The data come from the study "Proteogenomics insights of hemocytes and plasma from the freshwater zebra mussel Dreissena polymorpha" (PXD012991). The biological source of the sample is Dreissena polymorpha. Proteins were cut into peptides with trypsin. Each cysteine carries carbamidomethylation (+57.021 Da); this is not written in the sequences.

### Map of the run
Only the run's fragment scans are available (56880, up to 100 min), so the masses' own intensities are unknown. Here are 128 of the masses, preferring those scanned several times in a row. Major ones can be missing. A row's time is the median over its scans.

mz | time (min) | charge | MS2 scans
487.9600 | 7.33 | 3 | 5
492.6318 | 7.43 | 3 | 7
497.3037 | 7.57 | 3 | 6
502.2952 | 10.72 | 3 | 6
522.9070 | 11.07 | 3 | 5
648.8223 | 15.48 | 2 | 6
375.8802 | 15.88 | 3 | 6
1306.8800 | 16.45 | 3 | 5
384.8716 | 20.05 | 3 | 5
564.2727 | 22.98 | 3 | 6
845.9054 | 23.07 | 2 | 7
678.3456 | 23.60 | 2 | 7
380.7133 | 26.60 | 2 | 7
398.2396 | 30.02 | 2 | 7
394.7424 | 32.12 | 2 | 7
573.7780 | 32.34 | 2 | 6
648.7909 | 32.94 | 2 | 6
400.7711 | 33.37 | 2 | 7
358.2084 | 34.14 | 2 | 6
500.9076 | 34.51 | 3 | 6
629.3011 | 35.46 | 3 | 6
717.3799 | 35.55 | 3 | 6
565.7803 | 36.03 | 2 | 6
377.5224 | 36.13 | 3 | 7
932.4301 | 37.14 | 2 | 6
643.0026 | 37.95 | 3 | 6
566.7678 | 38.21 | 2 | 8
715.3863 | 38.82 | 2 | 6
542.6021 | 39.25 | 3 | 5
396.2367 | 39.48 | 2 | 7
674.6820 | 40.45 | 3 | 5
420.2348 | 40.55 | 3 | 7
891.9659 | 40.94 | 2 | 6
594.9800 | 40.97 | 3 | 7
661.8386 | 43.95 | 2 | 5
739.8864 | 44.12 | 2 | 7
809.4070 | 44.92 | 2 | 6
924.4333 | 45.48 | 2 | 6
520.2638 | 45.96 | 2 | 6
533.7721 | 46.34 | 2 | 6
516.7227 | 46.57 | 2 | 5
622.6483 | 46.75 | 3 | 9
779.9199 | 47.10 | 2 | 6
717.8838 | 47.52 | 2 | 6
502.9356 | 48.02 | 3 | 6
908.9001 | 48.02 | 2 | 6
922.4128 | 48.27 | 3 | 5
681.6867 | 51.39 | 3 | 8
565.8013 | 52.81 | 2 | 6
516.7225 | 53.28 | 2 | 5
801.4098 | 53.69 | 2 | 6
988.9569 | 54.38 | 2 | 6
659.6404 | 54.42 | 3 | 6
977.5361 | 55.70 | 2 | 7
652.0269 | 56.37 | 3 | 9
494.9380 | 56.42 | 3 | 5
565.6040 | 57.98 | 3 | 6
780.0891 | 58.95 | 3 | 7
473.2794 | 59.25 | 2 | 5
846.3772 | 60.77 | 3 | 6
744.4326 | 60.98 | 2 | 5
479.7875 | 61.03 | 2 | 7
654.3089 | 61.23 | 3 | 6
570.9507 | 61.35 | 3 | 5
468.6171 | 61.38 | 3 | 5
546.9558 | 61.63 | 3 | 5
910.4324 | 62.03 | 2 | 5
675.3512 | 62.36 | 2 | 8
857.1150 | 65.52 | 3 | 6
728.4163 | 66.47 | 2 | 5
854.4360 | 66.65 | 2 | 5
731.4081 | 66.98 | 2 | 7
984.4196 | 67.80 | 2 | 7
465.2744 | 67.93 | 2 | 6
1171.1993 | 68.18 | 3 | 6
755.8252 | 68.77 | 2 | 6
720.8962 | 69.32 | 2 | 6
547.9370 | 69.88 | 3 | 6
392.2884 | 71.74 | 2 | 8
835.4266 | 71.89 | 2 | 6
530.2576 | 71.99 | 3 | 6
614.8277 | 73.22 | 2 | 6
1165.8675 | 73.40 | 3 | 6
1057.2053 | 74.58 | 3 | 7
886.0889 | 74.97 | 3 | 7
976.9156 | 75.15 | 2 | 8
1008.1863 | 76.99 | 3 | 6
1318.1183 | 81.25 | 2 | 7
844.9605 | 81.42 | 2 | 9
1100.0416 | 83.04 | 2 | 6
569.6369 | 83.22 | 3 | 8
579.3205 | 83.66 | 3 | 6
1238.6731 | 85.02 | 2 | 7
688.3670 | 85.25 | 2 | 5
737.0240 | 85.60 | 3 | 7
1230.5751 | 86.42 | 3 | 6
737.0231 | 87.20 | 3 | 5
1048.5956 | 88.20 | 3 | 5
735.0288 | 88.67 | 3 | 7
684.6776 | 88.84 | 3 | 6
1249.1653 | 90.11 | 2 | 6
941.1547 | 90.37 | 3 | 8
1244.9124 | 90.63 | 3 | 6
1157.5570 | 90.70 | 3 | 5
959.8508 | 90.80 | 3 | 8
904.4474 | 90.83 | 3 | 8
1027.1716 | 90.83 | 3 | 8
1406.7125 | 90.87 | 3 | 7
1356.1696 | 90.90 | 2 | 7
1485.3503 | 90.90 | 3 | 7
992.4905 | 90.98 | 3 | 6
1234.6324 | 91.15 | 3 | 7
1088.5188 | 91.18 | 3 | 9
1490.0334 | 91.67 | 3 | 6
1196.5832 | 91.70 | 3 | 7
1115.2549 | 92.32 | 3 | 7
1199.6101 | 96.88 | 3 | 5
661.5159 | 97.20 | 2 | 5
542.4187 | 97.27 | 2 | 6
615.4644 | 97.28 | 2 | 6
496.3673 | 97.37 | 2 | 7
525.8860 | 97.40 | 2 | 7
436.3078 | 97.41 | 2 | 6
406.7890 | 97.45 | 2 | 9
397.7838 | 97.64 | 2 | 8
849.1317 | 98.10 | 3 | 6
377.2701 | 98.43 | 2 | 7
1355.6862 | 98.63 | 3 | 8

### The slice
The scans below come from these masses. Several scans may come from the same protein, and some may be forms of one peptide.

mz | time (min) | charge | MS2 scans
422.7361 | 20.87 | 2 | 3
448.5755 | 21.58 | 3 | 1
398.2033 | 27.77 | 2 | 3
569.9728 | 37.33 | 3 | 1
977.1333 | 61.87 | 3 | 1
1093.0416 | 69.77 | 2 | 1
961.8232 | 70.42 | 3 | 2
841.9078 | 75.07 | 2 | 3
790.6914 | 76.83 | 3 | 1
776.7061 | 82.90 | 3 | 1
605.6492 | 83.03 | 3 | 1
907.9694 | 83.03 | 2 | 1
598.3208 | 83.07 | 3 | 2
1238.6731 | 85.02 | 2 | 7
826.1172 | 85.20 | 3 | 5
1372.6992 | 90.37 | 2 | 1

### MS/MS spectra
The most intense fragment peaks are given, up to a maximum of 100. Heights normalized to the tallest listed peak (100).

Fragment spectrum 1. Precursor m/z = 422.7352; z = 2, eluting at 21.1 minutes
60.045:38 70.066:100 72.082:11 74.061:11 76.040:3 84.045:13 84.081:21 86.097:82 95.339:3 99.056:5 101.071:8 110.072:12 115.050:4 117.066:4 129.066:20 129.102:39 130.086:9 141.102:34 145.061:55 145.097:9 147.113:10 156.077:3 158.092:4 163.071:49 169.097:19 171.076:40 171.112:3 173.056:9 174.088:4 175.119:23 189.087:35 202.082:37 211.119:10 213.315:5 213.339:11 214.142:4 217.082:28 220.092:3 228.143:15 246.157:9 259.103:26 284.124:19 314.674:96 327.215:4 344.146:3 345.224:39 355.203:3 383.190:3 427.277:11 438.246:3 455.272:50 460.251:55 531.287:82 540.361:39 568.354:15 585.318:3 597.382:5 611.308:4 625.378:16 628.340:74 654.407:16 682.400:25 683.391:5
Peak labels: 86.097: Imm-L/I | 145.061: y2-H2O | 455.272: b4 | 163.071: y2 | 540.361: a5 | 60.045: Imm-S | 202.082: y3-H2O | 259.103: y4-H2O | 682.400: b7 | 625.378: b6 | 654.407: a7 | 228.143: b2 | 568.354: b5 | 84.045: Imm-Q-NH3 | 72.082: Imm-V | 427.277: a4 | 211.119: b2-NH3 | 101.071: Imm-Q | 597.382: a6 | 327.215: b3 | 76.040: y1 | 220.092: y3 | 438.246: b4-NH3
ID: ARVQIGGSG
Match probability: 99%
Other contenders: n/a
Source protein: VWFA domain-containing protein (DPMN_143807, A0A9D4JKC9)

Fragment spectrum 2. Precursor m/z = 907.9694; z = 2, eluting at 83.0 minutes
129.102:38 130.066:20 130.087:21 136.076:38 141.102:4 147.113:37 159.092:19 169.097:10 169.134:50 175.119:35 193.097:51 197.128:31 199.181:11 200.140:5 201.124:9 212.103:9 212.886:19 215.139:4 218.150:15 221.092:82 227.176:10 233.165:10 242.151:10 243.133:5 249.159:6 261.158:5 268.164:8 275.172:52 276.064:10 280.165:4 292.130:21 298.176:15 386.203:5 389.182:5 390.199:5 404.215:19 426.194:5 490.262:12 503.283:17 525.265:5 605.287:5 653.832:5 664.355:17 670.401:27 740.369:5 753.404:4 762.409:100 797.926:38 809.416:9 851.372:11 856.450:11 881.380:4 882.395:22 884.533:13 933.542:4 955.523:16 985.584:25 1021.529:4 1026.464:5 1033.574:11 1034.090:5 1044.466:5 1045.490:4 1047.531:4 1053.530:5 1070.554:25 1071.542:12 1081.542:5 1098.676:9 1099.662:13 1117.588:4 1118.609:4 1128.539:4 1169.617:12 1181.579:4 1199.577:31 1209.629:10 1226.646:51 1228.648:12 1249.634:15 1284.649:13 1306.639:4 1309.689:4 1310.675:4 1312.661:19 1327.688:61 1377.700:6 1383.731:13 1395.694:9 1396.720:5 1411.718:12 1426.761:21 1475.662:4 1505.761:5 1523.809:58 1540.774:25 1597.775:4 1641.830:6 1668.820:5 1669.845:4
Peak labels: 762.409: y15(2+) | 221.092: b2 | 1327.688: y13 | 1523.809: y15 | 275.172: y3 | 1226.646: y12 | 193.097: a2 | 169.134: internal-PV-CO | 129.102: y1-H2O | 136.076: Imm-Y | 797.926: y16(2+) | 147.113: y1 | 1199.577: b12 | 197.128: internal-PV | 1540.774: b15 | 1070.554: y10 | 882.395: b9 | 1426.761: y14 | 292.130: b3 | 130.087: y1-NH3 | 404.215: y4 | 1312.661: b13 | 664.355: y13(2+) | 503.283: y5 | 218.150: y2 | 298.176: internal-PVT | 1383.731: a14 | 1169.617: y11 | 1411.718: b14 | 1209.629: y12-NH3 | 169.097: internal-AP | 201.124: y2-NH3 | 268.164: internal-APV | 389.182: b4 | 386.203: y4-H2O | 1053.530: y10-NH3 | 1668.820: b17 | 200.140: y2-H2O | 1310.675: y13-NH3 | 1597.775: b16 | 280.165: internal-PVT-H2O | 1128.539: b11 | 1309.689: y13-H2O | 933.542: y9 | 753.404: y15-H2O(2+) | 141.102: internal-AP-CO
ID: GYAPVTGVDVFAIVEGAK and a sodium ion in place of a proton (+21.982 Da), position not fixed by the fragments
Match probability: 90%
Other contenders: n/a
Source protein: VWFA domain-containing protein (DPMN_143807, A0A9D4JKC9)

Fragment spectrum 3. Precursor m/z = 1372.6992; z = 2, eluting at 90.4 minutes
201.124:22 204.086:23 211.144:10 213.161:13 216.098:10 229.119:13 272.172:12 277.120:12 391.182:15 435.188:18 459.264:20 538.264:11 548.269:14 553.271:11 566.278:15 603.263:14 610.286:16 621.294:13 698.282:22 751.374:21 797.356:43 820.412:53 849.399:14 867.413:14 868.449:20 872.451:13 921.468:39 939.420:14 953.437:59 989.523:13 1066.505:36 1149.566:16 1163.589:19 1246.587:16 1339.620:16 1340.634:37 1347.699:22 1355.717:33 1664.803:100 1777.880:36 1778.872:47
Peak labels: 1664.803: y14 | 953.437: y8 | 1778.872: y15 13C | 797.356: y6 | 1340.634: y11 13C | 1777.880: y15 | 1066.505: y9 | 201.124: internal-LD-CO | 698.282: y5 | 435.188: b4-H2O | 1339.620: y11 | 566.278: b5 | 391.182: y3 | 548.269: b5-H2O | 867.413: b8 | 849.399: b8-H2O | 213.161: internal-IV | 229.119: internal-LD | 211.144: internal-LP
ID: TSTYIVDSVLPLDSWLGVVCFDEK with an M+1 precursor
Match probability: 90%
Other contenders: n/a
Source protein: VWFA domain-containing protein (DPMN_143807, A0A9D4JKC9)

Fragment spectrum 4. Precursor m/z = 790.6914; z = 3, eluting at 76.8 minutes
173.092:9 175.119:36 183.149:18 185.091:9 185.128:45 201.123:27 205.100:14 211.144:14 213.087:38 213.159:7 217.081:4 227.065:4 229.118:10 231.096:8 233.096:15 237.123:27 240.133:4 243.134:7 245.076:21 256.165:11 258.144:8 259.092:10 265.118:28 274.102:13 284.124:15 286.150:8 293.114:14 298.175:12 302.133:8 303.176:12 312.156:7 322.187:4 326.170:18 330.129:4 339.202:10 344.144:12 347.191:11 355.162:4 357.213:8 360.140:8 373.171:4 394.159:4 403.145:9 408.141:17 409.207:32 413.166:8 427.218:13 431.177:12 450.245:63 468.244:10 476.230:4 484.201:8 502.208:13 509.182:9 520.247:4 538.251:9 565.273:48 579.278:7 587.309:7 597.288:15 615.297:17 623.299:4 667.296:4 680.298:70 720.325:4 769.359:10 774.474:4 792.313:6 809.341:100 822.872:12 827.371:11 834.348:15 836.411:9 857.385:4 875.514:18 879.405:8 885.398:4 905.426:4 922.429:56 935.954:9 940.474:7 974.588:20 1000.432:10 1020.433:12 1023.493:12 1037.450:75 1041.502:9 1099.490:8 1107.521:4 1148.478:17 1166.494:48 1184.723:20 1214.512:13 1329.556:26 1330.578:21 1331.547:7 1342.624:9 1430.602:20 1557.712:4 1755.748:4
Peak labels: 809.341: y6 | 1037.450: y8 | 680.298: y5 | 450.245: y3 | 922.429: y7 | 1166.494: y9 | 565.273: y4 | 185.128: b2 | 213.087: internal-PD | 175.119: y1 | 265.118: internal-TY | 201.123: internal-DI-CO | 237.123: internal-TY-CO | 1329.556: y10 | 245.076: internal-ED | 1430.602: y11 | 326.170: internal-PDI | 615.297: b6 | 408.141: internal-YED | 1148.478: y9-H2O | 284.124: internal-ATE-H2O | 597.288: b6-H2O | 293.114: internal-YE | 427.218: internal-PDIT | 303.176: y2 | 431.177: internal-ATEE | 1023.493: b10-H2O | 1020.433: y8-NH3 | 256.165: b3 | 827.371: b8 | 229.118: internal-DI | 259.092: internal-EE | 468.244: b5-H2O | 339.202: b4-H2O | 185.091: internal-PD-CO | 1041.502: b10 | 173.092: internal-AT | 286.150: y2-NH3 | 302.133: internal-ATE | 231.096: internal-TE | 357.213: b4 | 360.140: internal-TEE | 243.134: internal-LE | 792.313: y6-NH3 | 227.065: internal-ED-H2O | 217.081: internal-ED-CO | 394.159: internal-TYE
ID: AIATEEPDITYEDLEDDFQR
Match probability: 99%
Other contenders: n/a
Source protein: VWFA domain-containing protein (DPMN_143807, A0A9D4JKC9)

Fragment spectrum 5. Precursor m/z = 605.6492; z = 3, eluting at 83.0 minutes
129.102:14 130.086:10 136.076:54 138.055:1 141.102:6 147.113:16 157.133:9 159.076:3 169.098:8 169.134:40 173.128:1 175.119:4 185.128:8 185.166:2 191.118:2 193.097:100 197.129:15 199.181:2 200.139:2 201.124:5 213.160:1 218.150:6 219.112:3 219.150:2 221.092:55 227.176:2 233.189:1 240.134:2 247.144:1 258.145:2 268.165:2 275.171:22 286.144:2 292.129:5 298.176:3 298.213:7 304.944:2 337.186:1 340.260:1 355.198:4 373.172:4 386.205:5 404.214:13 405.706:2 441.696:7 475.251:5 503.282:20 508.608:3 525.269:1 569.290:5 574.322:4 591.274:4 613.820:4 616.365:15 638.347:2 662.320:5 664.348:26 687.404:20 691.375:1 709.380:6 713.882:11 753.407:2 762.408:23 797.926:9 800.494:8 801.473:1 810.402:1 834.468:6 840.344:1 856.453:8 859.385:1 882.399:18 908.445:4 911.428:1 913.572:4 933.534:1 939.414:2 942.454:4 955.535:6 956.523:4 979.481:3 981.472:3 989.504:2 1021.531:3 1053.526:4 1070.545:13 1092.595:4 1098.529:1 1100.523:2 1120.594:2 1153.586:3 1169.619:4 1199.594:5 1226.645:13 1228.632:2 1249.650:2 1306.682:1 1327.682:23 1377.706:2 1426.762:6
Same neutral mass as scan 2, at another charge and at about the same time. Recurring here: scan 2's y10, y11, y12, y13, y13(2+), y14, y15(2+) and y16(2+).
Peak labels: 193.097: a2 | 221.092: b2 | 136.076: Imm-Y | 169.134: internal-PV-CO | 664.348: y13(2+) | 762.408: y15(2+) | 1327.682: y13 | 275.171: y3 | 687.404: y7 | 503.282: y5 | 882.399: b9 | 147.113: y1 | 197.129: internal-PV | 616.365: y6 | 129.102: y1-H2O | 1226.645: y12 | 404.214: y4 | 1070.545: y10 | 713.882: y14(2+) | 130.086: y1-NH3 | 797.926: y16(2+) | 157.133: internal-AI-CO | 169.098: internal-AP | 185.128: internal-AI | 834.468: y8 | 141.102: internal-AP-CO | 1426.762: y14 | 218.150: y2 | 386.205: y4-H2O | 292.129: b3 | 201.124: y2-NH3 | 613.820: y12(2+) | 591.274: internal-PVTGVD[+21.9819] | 355.198: internal-PVTG | 1053.526: y10-NH3 | 1169.619: y11 | 508.608: y15(3+) | 981.472: b10 | 219.112: internal-FA | 298.176: internal-PVT | 159.076: internal-TG | 191.118: internal-FA-CO | 185.166: internal-IV-CO | 200.139: y2-H2O | 258.145: y3-NH3 | 219.150: internal-VF-CO | 753.407: y15-H2O(2+) | 268.165: internal-APV | 213.160: internal-IV | 933.534: y9 | 247.144: internal-VF
ID: GYAPVTGVDVFAIVEGAK with a sodium ion in place of a proton (+21.982 Da) (unlocalised)
Match probability: 90%
Other contenders: n/a
Source protein: VWFA domain-containing protein (DPMN_143807, A0A9D4JKC9)

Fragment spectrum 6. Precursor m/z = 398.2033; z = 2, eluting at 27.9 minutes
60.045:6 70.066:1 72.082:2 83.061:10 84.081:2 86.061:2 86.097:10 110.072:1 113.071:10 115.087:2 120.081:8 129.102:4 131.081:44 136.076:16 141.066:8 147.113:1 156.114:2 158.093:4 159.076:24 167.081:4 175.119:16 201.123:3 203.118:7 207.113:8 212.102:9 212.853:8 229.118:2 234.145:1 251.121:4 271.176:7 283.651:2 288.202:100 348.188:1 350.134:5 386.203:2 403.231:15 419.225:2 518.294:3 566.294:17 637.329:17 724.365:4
Peak labels: 288.202: y2 | 131.081: a2 | 159.076: b2 | 637.329: y5 | 566.294: y4 | 175.119: y1 | 136.076: Imm-Y | 403.231: y3 | 86.097: Imm-L/I | 212.102: b3-H2O | 141.066: b2-H2O | 271.176: y2-NH3 | 60.045: Imm-S | 350.134: internal-AYD | 724.365: y6 | 158.093: y1-NH3 | 201.123: internal-DI-CO | 386.203: y3-NH3 | 229.118: internal-DI | 283.651: y4(2+)
ID: ASAYDIR
Match probability: 99%
Other contenders: n/a
Source protein: VWFA domain-containing protein (DPMN_143807, A0A9D4JKC9)

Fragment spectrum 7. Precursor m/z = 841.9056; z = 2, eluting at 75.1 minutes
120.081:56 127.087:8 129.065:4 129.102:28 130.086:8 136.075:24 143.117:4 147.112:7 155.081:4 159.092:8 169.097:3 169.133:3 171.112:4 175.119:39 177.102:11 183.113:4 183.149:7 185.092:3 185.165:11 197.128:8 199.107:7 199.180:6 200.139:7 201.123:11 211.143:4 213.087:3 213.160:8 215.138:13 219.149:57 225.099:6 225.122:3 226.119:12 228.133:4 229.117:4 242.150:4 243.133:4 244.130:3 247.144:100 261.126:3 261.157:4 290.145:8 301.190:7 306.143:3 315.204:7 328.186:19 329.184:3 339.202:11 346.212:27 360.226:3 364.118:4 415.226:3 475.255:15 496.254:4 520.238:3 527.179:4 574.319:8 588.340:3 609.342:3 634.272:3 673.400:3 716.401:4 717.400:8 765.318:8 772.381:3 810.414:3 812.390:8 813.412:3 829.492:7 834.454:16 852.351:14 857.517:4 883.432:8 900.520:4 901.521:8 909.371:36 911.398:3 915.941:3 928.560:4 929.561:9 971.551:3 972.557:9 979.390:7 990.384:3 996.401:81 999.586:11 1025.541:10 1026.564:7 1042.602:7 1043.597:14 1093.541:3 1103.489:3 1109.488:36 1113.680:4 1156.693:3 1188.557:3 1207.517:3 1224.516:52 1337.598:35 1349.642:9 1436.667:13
Peak labels: 247.144: b2 | 996.401: y9 | 219.149: a2 | 120.081: Imm-F | 1224.516: y11 | 175.119: y1 | 909.371: y8 | 1109.488: y10 | 1337.598: y12 | 346.212: b3 | 328.186: internal-VLD | 475.255: internal-FVLD | 852.351: y7 | 1436.667: y13 | 185.165: internal-VL-CO | 201.123: internal-IS | 290.145: y2 | 765.318: y6 | 213.160: internal-VL | 574.319: b5 | 183.113: internal-IS-H2O | 229.117: internal-LD | 520.238: y4 | 360.226: internal-FVL | 634.272: y5
ID: VFVLDISGSMNTEDR
Match probability: 99%
Other contenders: n/a
Source protein: VWFA domain-containing protein (DPMN_143807, A0A9D4JKC9)

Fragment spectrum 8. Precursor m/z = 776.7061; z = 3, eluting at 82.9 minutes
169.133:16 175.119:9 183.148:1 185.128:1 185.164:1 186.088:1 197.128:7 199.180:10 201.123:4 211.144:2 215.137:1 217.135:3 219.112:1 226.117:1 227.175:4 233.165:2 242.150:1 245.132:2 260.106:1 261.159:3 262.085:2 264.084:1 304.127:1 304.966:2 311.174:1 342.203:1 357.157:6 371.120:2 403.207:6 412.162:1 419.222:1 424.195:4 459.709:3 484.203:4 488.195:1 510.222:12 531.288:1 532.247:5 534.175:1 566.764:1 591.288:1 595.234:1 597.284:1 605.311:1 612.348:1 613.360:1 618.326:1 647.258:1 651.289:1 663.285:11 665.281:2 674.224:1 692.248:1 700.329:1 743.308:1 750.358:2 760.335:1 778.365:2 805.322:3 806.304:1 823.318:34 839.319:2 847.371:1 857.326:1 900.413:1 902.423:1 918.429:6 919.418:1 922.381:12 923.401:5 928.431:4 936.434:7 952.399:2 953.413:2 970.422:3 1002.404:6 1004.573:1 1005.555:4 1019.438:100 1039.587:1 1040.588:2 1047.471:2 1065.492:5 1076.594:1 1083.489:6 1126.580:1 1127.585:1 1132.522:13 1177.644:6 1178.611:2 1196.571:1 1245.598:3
Peak labels: 1019.438: y8 | 823.318: y6 | 169.133: internal-PV-CO | 1132.522: y9 | 922.381: y7 | 510.222: y8(2+) | 663.285: y5 | 199.180: a2 | 175.119: y1 | 197.128: internal-PV | 936.434: b9 | 1002.404: y8-NH3 | 1083.489: b10 | 357.157: internal-PVC | 403.207: y3 | 918.429: b9-H2O | 1065.492: b10-H2O | 532.247: y4 | 227.175: b2 | 1245.598: y10 | 261.159: internal-FI | 233.165: internal-FI-CO | 211.144: internal-LP | 778.365: b7 | 183.148: internal-LP-CO | 566.764: y9(2+) | 342.203: b3 | 806.304: y6-NH3 | 1196.571: b11 | 847.371: b8-H2O | 412.162: y6(2+) | 219.112: internal-AF | 597.284: b6-H2O | 488.195: internal-PVCM | 260.106: internal-VC
ID: ILDDGTYSAFILPVCMENNR
Match probability: 99%
Other contenders: n/a
Source protein: VWFA domain-containing protein (DPMN_143807, A0A9D4JKC9)

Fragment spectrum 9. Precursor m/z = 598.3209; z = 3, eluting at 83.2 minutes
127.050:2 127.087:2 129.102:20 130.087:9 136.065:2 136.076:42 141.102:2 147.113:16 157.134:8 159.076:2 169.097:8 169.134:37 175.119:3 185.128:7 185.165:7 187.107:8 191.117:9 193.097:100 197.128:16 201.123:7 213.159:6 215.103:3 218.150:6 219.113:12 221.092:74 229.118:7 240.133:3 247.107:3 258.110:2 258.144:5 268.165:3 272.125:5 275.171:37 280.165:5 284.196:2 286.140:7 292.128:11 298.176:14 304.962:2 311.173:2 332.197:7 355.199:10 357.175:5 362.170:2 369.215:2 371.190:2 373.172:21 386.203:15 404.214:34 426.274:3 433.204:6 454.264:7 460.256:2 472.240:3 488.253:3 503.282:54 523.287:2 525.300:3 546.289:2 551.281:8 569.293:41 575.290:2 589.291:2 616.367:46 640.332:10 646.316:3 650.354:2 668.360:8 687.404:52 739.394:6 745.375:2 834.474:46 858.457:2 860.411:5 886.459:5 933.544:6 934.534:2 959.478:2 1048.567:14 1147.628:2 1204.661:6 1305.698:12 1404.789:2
Compared with scan 2, this peptide measures about 21.98 Da lighter. The peaks in common include scan 2's b2, b3, y1, y2, y3, y4, y5 and y9. Moved by the same mass: scan 2's b9 to 860.411, y10 to 1048.567, y11 to 1147.628, y12 to 1204.661, y13 to 1305.698.
Peak labels: 193.097: a2 | 221.092: b2 | 503.282: y5 | 687.404: y7 | 834.474: y8 | 616.367: y6 | 136.076: Imm-Y | 569.293: internal-PVTGVD | 275.171: y3 | 169.134: internal-PV-CO | 404.214: y4 | 373.172: internal-TGVD | 129.102: y1-H2O | 147.113: y1 | 197.128: internal-PV | 386.203: y4-H2O | 298.176: internal-PVT | 1048.567: y10 | 1305.698: y13 | 219.113: internal-FA | 292.128: b3 | 355.199: internal-PVTG | 130.087: y1-NH3 | 191.117: internal-FA-CO | 187.107: internal-VD-CO | 157.134: internal-AI-CO | 169.097: internal-AP | 185.128: internal-AI | 229.118: internal-VE | 286.140: internal-VEG | 454.264: internal-PVTGV | 201.123: y2-NH3 | 185.165: internal-IV-CO | 332.197: internal-FAI | 1204.661: y12 | 933.544: y9 | 218.150: y2 | 213.159: internal-IV | 272.125: internal-GVD | 280.165: internal-PVT-H2O | 357.175: internal-VEGA | 258.144: y3-NH3 | 860.411: b9 | 215.103: internal-VD | 646.316: b7 | 488.253: b5 | 268.165: internal-APV | 159.076: internal-TG | 959.478: b10 | 745.375: b8 | 141.102: internal-AP-CO | 258.110: internal-EGA | 284.196: internal-AIV | 589.291: b6 | 1147.628: y11 | 369.215: internal-APVT | 1404.789: y14 | 362.170: internal-DVF | 371.190: internal-GVDV | 460.256: a5
ID: GYAPVTGVDVFAIVEGAK
Match probability: 99%
Other contenders: n/a
Source protein: VWFA domain-containing protein (DPMN_143807, A0A9D4JKC9)

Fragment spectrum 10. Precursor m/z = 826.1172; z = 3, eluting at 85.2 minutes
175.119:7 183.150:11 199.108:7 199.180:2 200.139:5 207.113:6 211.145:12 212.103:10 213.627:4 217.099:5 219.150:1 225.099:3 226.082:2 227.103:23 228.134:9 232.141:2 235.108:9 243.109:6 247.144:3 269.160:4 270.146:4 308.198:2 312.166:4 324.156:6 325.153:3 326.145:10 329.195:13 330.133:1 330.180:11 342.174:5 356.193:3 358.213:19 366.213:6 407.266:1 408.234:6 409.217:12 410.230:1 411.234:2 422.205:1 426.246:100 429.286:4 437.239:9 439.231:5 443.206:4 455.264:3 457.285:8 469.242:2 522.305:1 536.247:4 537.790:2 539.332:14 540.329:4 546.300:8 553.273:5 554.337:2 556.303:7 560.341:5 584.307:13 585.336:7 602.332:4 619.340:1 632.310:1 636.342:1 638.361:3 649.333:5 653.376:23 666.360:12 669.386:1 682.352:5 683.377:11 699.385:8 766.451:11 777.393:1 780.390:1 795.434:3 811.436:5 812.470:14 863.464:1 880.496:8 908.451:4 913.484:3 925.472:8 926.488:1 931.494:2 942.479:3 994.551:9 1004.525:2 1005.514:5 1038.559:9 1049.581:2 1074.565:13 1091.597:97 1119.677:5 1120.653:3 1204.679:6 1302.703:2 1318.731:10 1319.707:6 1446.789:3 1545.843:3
Peak labels: 426.246: y4 | 1091.597: y10 | 653.376: y6 | 227.103: internal-PE | 358.213: internal-PLF | 539.332: y5 | 1074.565: y10-NH3 | 584.307: internal-PEPLF | 329.195: y3 | 666.360: internal-PNNLNL | 211.145: internal-IP | 409.217: y4-NH3 | 683.377: internal-PEPLFV | 183.150: internal-IP-CO | 330.180: b3-H2O | 766.451: y7 | 212.103: internal-PN | 326.145: internal-PNN | 1318.731: y12 | 437.239: internal-IPEP | 228.134: internal-VQ | 235.108: b2 | 994.551: y9 | 880.496: y8 | 546.300: y10(2+) | 699.385: internal-PLFVQN | 457.285: internal-PLFV | 175.119: y1 | 585.336: internal-PLFVQ | 199.108: internal-PE-CO | 324.156: internal-PEP | 408.234: y4-H2O | 243.109: internal-QN | 207.113: a2 | 1204.679: y11 | 200.139: internal-VQ-CO | 553.273: internal-PNNLN | 217.099: b2-H2O | 439.231: internal-NLPN | 213.627: y4(2+) | 312.166: y3-NH3 | 1446.789: y13 | 913.484: b8-H2O | 356.193: internal-QNL | 1545.843: y14 | 455.264: internal-VQNL | 247.144: internal-FV | 537.790: y10-NH3(2+) | 232.141: y2 | 931.494: b8 | 308.198: internal-LPP | 636.342: y6-NH3 | 863.464: y8-NH3 | 219.150: internal-FV-CO | 522.305: y5-NH3
ID: FSIPEPLFVQNLPNNLNLPPGR
Match probability: 99%
Other contenders: n/a
Source protein: VWFA domain-containing protein (DPMN_143807, A0A9D4JKC9)

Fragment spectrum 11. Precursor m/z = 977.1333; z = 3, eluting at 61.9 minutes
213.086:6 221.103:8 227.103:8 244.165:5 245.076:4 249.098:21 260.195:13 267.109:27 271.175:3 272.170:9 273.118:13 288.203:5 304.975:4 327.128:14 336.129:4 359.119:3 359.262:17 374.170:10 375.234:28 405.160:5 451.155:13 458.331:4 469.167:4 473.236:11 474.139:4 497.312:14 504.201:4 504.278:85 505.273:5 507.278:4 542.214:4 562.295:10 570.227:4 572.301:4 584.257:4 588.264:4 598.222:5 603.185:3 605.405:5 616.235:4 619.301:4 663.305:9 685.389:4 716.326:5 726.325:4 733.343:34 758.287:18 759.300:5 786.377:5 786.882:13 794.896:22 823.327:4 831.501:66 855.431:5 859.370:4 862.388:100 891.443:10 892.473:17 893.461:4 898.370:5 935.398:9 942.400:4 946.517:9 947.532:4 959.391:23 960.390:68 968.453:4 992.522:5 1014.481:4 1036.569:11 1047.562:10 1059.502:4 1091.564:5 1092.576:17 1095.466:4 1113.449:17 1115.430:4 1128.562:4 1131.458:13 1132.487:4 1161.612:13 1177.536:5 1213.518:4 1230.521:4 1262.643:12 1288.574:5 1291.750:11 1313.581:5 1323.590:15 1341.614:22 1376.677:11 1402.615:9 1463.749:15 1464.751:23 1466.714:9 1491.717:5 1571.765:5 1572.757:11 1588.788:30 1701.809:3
Peak labels: 831.501: y7 | 1588.788: y14 | 267.109: b2 | 794.896: y14(2+) | 1341.614: b12 | 249.098: b2-H2O | 1113.449: b10-H2O | 359.262: y3 | 1323.590: b12-H2O | 327.128: internal-PDN | 1161.612: y10 | 1131.458: b10 | 273.118: internal-GNT | 451.155: b4-H2O | 260.195: y2 | 1262.643: y11 | 473.236: internal-PEFV | 1047.562: y9 | 374.170: internal-PEF | 891.443: y16-NH3(2+) | 946.517: y8 | 605.405: y5 | 598.222: b5-H2O | 1571.765: y14-NH3 | 1491.717: y13 | 898.370: b8-H2O | 786.377: y14-NH3(2+) | 458.331: y4 | 685.389: internal-PEFVVL | 572.301: y10-H2O(2+) | 336.129: b3-H2O | 616.235: b5 | 726.325: b6-H2O | 859.370: b7 | 469.167: b4
ID: EHSDFKN[+0.9840]GNTPLPDNTNTDPEFVVLK
Match probability: 85%
Other contenders: EHSDFKNGN[+0.9840]TPLPDNTNTDPEFVVLK (5%)
Source protein: VWFA domain-containing protein (DPMN_143807, A0A9D4JKC9)

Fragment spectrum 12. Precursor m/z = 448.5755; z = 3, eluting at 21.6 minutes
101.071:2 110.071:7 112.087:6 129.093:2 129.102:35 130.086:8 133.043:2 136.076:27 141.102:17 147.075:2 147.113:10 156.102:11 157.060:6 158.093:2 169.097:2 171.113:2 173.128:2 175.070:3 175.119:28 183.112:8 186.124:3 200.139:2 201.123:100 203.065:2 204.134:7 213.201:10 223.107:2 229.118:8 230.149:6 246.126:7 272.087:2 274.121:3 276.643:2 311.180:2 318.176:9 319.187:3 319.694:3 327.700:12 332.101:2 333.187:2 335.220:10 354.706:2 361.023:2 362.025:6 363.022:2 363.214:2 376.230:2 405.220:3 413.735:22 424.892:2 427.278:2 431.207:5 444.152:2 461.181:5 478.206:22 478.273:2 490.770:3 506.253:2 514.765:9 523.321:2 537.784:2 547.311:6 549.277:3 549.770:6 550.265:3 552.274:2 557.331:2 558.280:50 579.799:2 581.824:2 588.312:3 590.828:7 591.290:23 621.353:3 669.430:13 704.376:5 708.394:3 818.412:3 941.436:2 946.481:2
Peak labels: 129.102: y1-H2O | 591.290: y5 | 478.206: y4 | 141.102: a2 | 147.113: y1 | 318.176: y3 | 130.086: y1-NH3 | 204.134: y2 | 461.181: y4-NH3 | 704.376: y6 | 588.312: y10(2+) | 818.412: y7 | 186.124: y2-H2O | 537.784: y9(2+) | 424.892: y11(3+) | 579.799: y10-NH3(2+) | 169.097: b2 | 946.481: y8 | 133.043: Imm-C(cam) | 101.071: Imm-Q
ID: APTKQNLLCNGK
Match probability: 99%
Other contenders: n/a
Source protein: VWFA domain-containing protein (DPMN_143807, A0A9D4JKC9)

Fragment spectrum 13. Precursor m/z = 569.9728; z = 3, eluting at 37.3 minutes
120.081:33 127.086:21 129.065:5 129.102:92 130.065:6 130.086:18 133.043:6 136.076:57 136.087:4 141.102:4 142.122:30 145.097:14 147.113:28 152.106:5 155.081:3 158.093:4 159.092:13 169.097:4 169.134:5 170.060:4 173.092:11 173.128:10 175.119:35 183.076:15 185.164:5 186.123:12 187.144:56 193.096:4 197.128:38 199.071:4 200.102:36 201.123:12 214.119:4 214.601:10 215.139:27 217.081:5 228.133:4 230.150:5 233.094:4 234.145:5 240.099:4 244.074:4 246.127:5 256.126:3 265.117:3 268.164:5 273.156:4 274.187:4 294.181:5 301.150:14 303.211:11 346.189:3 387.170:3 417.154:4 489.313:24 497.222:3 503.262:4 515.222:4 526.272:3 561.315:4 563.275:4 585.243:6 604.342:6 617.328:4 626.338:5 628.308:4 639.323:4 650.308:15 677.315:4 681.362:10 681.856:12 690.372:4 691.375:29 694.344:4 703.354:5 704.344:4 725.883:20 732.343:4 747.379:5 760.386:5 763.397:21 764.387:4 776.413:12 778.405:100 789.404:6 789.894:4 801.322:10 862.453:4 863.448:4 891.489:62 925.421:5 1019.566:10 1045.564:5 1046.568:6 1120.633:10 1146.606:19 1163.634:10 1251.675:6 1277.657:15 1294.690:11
Peak labels: no assignments
ID: no peptide assigned

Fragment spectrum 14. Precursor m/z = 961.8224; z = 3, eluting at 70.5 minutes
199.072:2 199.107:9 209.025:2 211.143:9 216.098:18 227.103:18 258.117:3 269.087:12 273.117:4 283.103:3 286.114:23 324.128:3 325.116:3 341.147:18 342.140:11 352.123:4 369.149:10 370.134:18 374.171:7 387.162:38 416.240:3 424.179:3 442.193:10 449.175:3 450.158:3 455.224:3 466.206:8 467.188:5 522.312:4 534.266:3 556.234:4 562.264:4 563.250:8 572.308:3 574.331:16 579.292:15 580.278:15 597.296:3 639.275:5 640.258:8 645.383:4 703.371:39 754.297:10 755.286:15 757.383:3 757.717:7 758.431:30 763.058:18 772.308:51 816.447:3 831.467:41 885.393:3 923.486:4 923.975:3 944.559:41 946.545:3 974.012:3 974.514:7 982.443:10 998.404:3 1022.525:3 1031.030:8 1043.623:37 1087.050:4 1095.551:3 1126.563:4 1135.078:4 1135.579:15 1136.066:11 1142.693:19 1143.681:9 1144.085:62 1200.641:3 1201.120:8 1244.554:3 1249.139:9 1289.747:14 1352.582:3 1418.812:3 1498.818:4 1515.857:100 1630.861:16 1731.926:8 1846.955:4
Peak labels: no assignments
ID: unassigned

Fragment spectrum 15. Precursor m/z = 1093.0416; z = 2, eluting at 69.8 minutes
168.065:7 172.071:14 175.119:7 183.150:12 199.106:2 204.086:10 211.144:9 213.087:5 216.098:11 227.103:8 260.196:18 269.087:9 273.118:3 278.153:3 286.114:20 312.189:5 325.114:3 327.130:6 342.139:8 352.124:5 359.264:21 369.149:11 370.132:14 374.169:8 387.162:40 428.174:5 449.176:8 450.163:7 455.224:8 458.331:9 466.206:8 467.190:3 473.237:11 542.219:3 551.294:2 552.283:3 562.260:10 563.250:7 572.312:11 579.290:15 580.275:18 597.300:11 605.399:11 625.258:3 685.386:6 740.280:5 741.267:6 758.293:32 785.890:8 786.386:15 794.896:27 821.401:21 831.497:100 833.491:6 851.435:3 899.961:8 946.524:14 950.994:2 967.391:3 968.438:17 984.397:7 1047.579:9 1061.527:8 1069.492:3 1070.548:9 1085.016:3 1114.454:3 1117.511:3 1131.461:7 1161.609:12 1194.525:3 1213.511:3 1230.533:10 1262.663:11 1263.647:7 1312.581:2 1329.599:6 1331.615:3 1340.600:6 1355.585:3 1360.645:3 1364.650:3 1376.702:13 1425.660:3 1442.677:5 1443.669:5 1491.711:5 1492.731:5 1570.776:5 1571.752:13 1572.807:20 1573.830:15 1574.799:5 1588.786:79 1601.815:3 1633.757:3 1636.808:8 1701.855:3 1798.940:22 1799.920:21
Relative to scan 11, this peptide measures about 744.31 Da lighter. Shared peaks include that scan's y5, y7, y8, y9, y10, y11, y14 and y14(2+). Moved by the same mass: that scan's b12 to 597.300 (b6 here).
Peak labels: 831.497: y7 | 1588.786: y14 | 387.162: b4 | 794.896: y14(2+) | 1798.940: y16 | 359.264: y3 | 286.114: b3 | 260.196: y2 | 580.275: b6-NH3 | 579.290: b6-H2O | 786.386: y14-NH3(2+) | 370.132: b4-NH3 | 946.524: y8 | 172.071: b2 | 1376.702: y12 | 1571.752: y14-NH3 | 183.150: internal-PL-CO | 1161.609: y10 | 1262.663: y11 | 369.149: b4-H2O | 605.399: y5 | 597.300: b6 | 216.098: internal-NT | 572.312: y10-H2O(2+) | 473.237: internal-PEFV | 1047.579: y9 | 458.331: y4 | 269.087: b3-NH3 | 211.144: internal-PL | 466.206: b5-H2O | 374.169: internal-PEF | 899.961: y16(2+) | 227.103: internal-PE | 785.890: y14-H2O(2+) | 327.130: internal-PDN | 428.174: internal-PDNT | 213.087: internal-PD | 1570.776: y14-H2O | 312.189: internal-TPL | 1701.855: y15 | 467.190: b5-NH3 | 851.435: y15(2+) | 273.118: internal-GNT | 542.219: internal-PDNTN | 199.106: internal-TP
ID: NGNTPLPDNTNTDPEFVVLK
Match probability: 99%
Other contenders: n/a
Source protein: VWFA domain-containing protein (DPMN_143807, A0A9D4JKC9)

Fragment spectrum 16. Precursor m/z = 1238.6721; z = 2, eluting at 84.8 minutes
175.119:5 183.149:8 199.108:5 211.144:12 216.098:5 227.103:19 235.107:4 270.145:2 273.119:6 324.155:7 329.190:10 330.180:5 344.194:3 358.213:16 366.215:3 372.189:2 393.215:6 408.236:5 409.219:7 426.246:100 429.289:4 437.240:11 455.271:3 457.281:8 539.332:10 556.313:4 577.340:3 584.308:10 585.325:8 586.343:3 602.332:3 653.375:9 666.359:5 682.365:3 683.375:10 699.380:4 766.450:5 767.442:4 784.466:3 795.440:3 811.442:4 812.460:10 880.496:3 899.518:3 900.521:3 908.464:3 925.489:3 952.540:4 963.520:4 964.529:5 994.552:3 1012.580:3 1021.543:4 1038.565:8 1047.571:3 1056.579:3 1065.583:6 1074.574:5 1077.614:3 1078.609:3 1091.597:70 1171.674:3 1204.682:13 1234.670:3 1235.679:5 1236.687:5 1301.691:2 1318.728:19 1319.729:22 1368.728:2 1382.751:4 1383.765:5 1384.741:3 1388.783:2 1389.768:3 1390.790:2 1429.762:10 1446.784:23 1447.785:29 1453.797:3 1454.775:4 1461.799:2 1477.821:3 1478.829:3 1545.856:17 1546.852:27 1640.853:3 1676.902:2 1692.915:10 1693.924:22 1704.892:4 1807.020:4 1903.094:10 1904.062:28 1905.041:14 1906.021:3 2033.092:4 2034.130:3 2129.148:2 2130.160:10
Same neutral mass as scan 10, in a different charge state and at about the same time. The peaks in common include that scan's y7, y8, y9, y10, y11, y12, y13 and y14.
Peak labels: 426.246: y4 | 1091.597: y10 | 1447.785: y13 13C | 1546.852: y14 13C | 1446.784: y13 | 1319.729: y12 13C | 227.103: internal-PE | 1318.728: y12 | 1545.856: y14 | 358.213: internal-PLF | 1204.682: y11 | 211.144: internal-IP | 437.240: internal-IPEP | 539.332: y5 | 1429.762: y13-NH3 | 2130.160: b19-H2O | 329.190: y3 | 584.308: internal-PEPLF | 1692.915: y15 | 683.375: internal-PEPLFV | 653.375: y6 | 183.149: internal-IP-CO | 457.281: internal-PLFV | 409.219: y4-NH3 | 324.155: internal-PEP | 330.180: b3-H2O | 175.119: y1 | 199.108: internal-PE-CO | 666.359: internal-PNNLNL | 408.236: y4-H2O | 766.450: y7 | 1074.574: y10-NH3 | 235.107: b2 | 699.380: internal-PLFVQN | 2033.092: b18-H2O | 994.552: y9 | 880.496: y8 | 1056.579: y19-NH3(2+) | 2129.148: y19 | 1301.691: y12-NH3 | 1368.728: b12-NH3
ID: FSIPEPLFVQNLPNNLNLPPGR
Match probability: 99%
Other contenders: n/a
Source protein: VWFA domain-containing protein (DPMN_143807, A0A9D4JKC9)

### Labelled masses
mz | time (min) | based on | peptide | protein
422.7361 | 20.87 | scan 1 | ARVQIGGSG | VWFA domain-containing protein (A0A9D4JKC9)
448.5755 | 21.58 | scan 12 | APTKQNLLCNGK | VWFA domain-containing protein (A0A9D4JKC9)
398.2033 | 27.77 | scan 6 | ASAYDIR | VWFA domain-containing protein (A0A9D4JKC9)
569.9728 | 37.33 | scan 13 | unassigned | -
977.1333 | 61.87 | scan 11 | EHSDFKN[+0.9840]GNTPLPDNTNTDPEFVVLK (site uncertain) | VWFA domain-containing protein (A0A9D4JKC9)
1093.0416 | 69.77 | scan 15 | NGNTPLPDNTNTDPEFVVLK | VWFA domain-containing protein (A0A9D4JKC9)
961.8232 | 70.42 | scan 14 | unassigned | -
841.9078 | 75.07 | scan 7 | VFVLDISGSMNTEDR | VWFA domain-containing protein (A0A9D4JKC9)
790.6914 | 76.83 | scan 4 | AIATEEPDITYEDLEDDFQR | VWFA domain-containing protein (A0A9D4JKC9)
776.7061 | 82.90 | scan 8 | ILDDGTYSAFILPVCMENNR | VWFA domain-containing protein (A0A9D4JKC9)
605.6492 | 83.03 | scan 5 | GYAPVTGVDVFAIVEGAK, carrying a sodium ion in place of a proton (+21.982 Da) at an undetermined site | VWFA domain-containing protein (A0A9D4JKC9)
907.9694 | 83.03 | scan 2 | GYAPVTGVDVFAIVEGAK and a sodium ion in place of a proton (+21.982 Da), position not fixed by the fragments | VWFA domain-containing protein (A0A9D4JKC9)
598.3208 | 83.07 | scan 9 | GYAPVTGVDVFAIVEGAK | VWFA domain-containing protein (A0A9D4JKC9)
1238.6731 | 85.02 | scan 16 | FSIPEPLFVQNLPNNLNLPPGR | VWFA domain-containing protein (A0A9D4JKC9)
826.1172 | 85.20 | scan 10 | FSIPEPLFVQNLPNNLNLPPGR | VWFA domain-containing protein (A0A9D4JKC9)
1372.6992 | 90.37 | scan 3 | TSTYIVDSVLPLDSWLGVVCFDEK with an M+1 precursor | VWFA domain-containing protein (A0A9D4JKC9)

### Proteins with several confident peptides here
- Scans 1, 2, 3, 4, 5, 6, 7, 8, 9, 10, 11, 12, 15 and 16: 11 peptides of VWFA domain-containing protein (DPMN_143807, A0A9D4JKC9). These scans cover residues 256-267, 275-300, 307-321, 328-351, 616-633, 651-670, 684-734 and 772-778 of its 908 residues.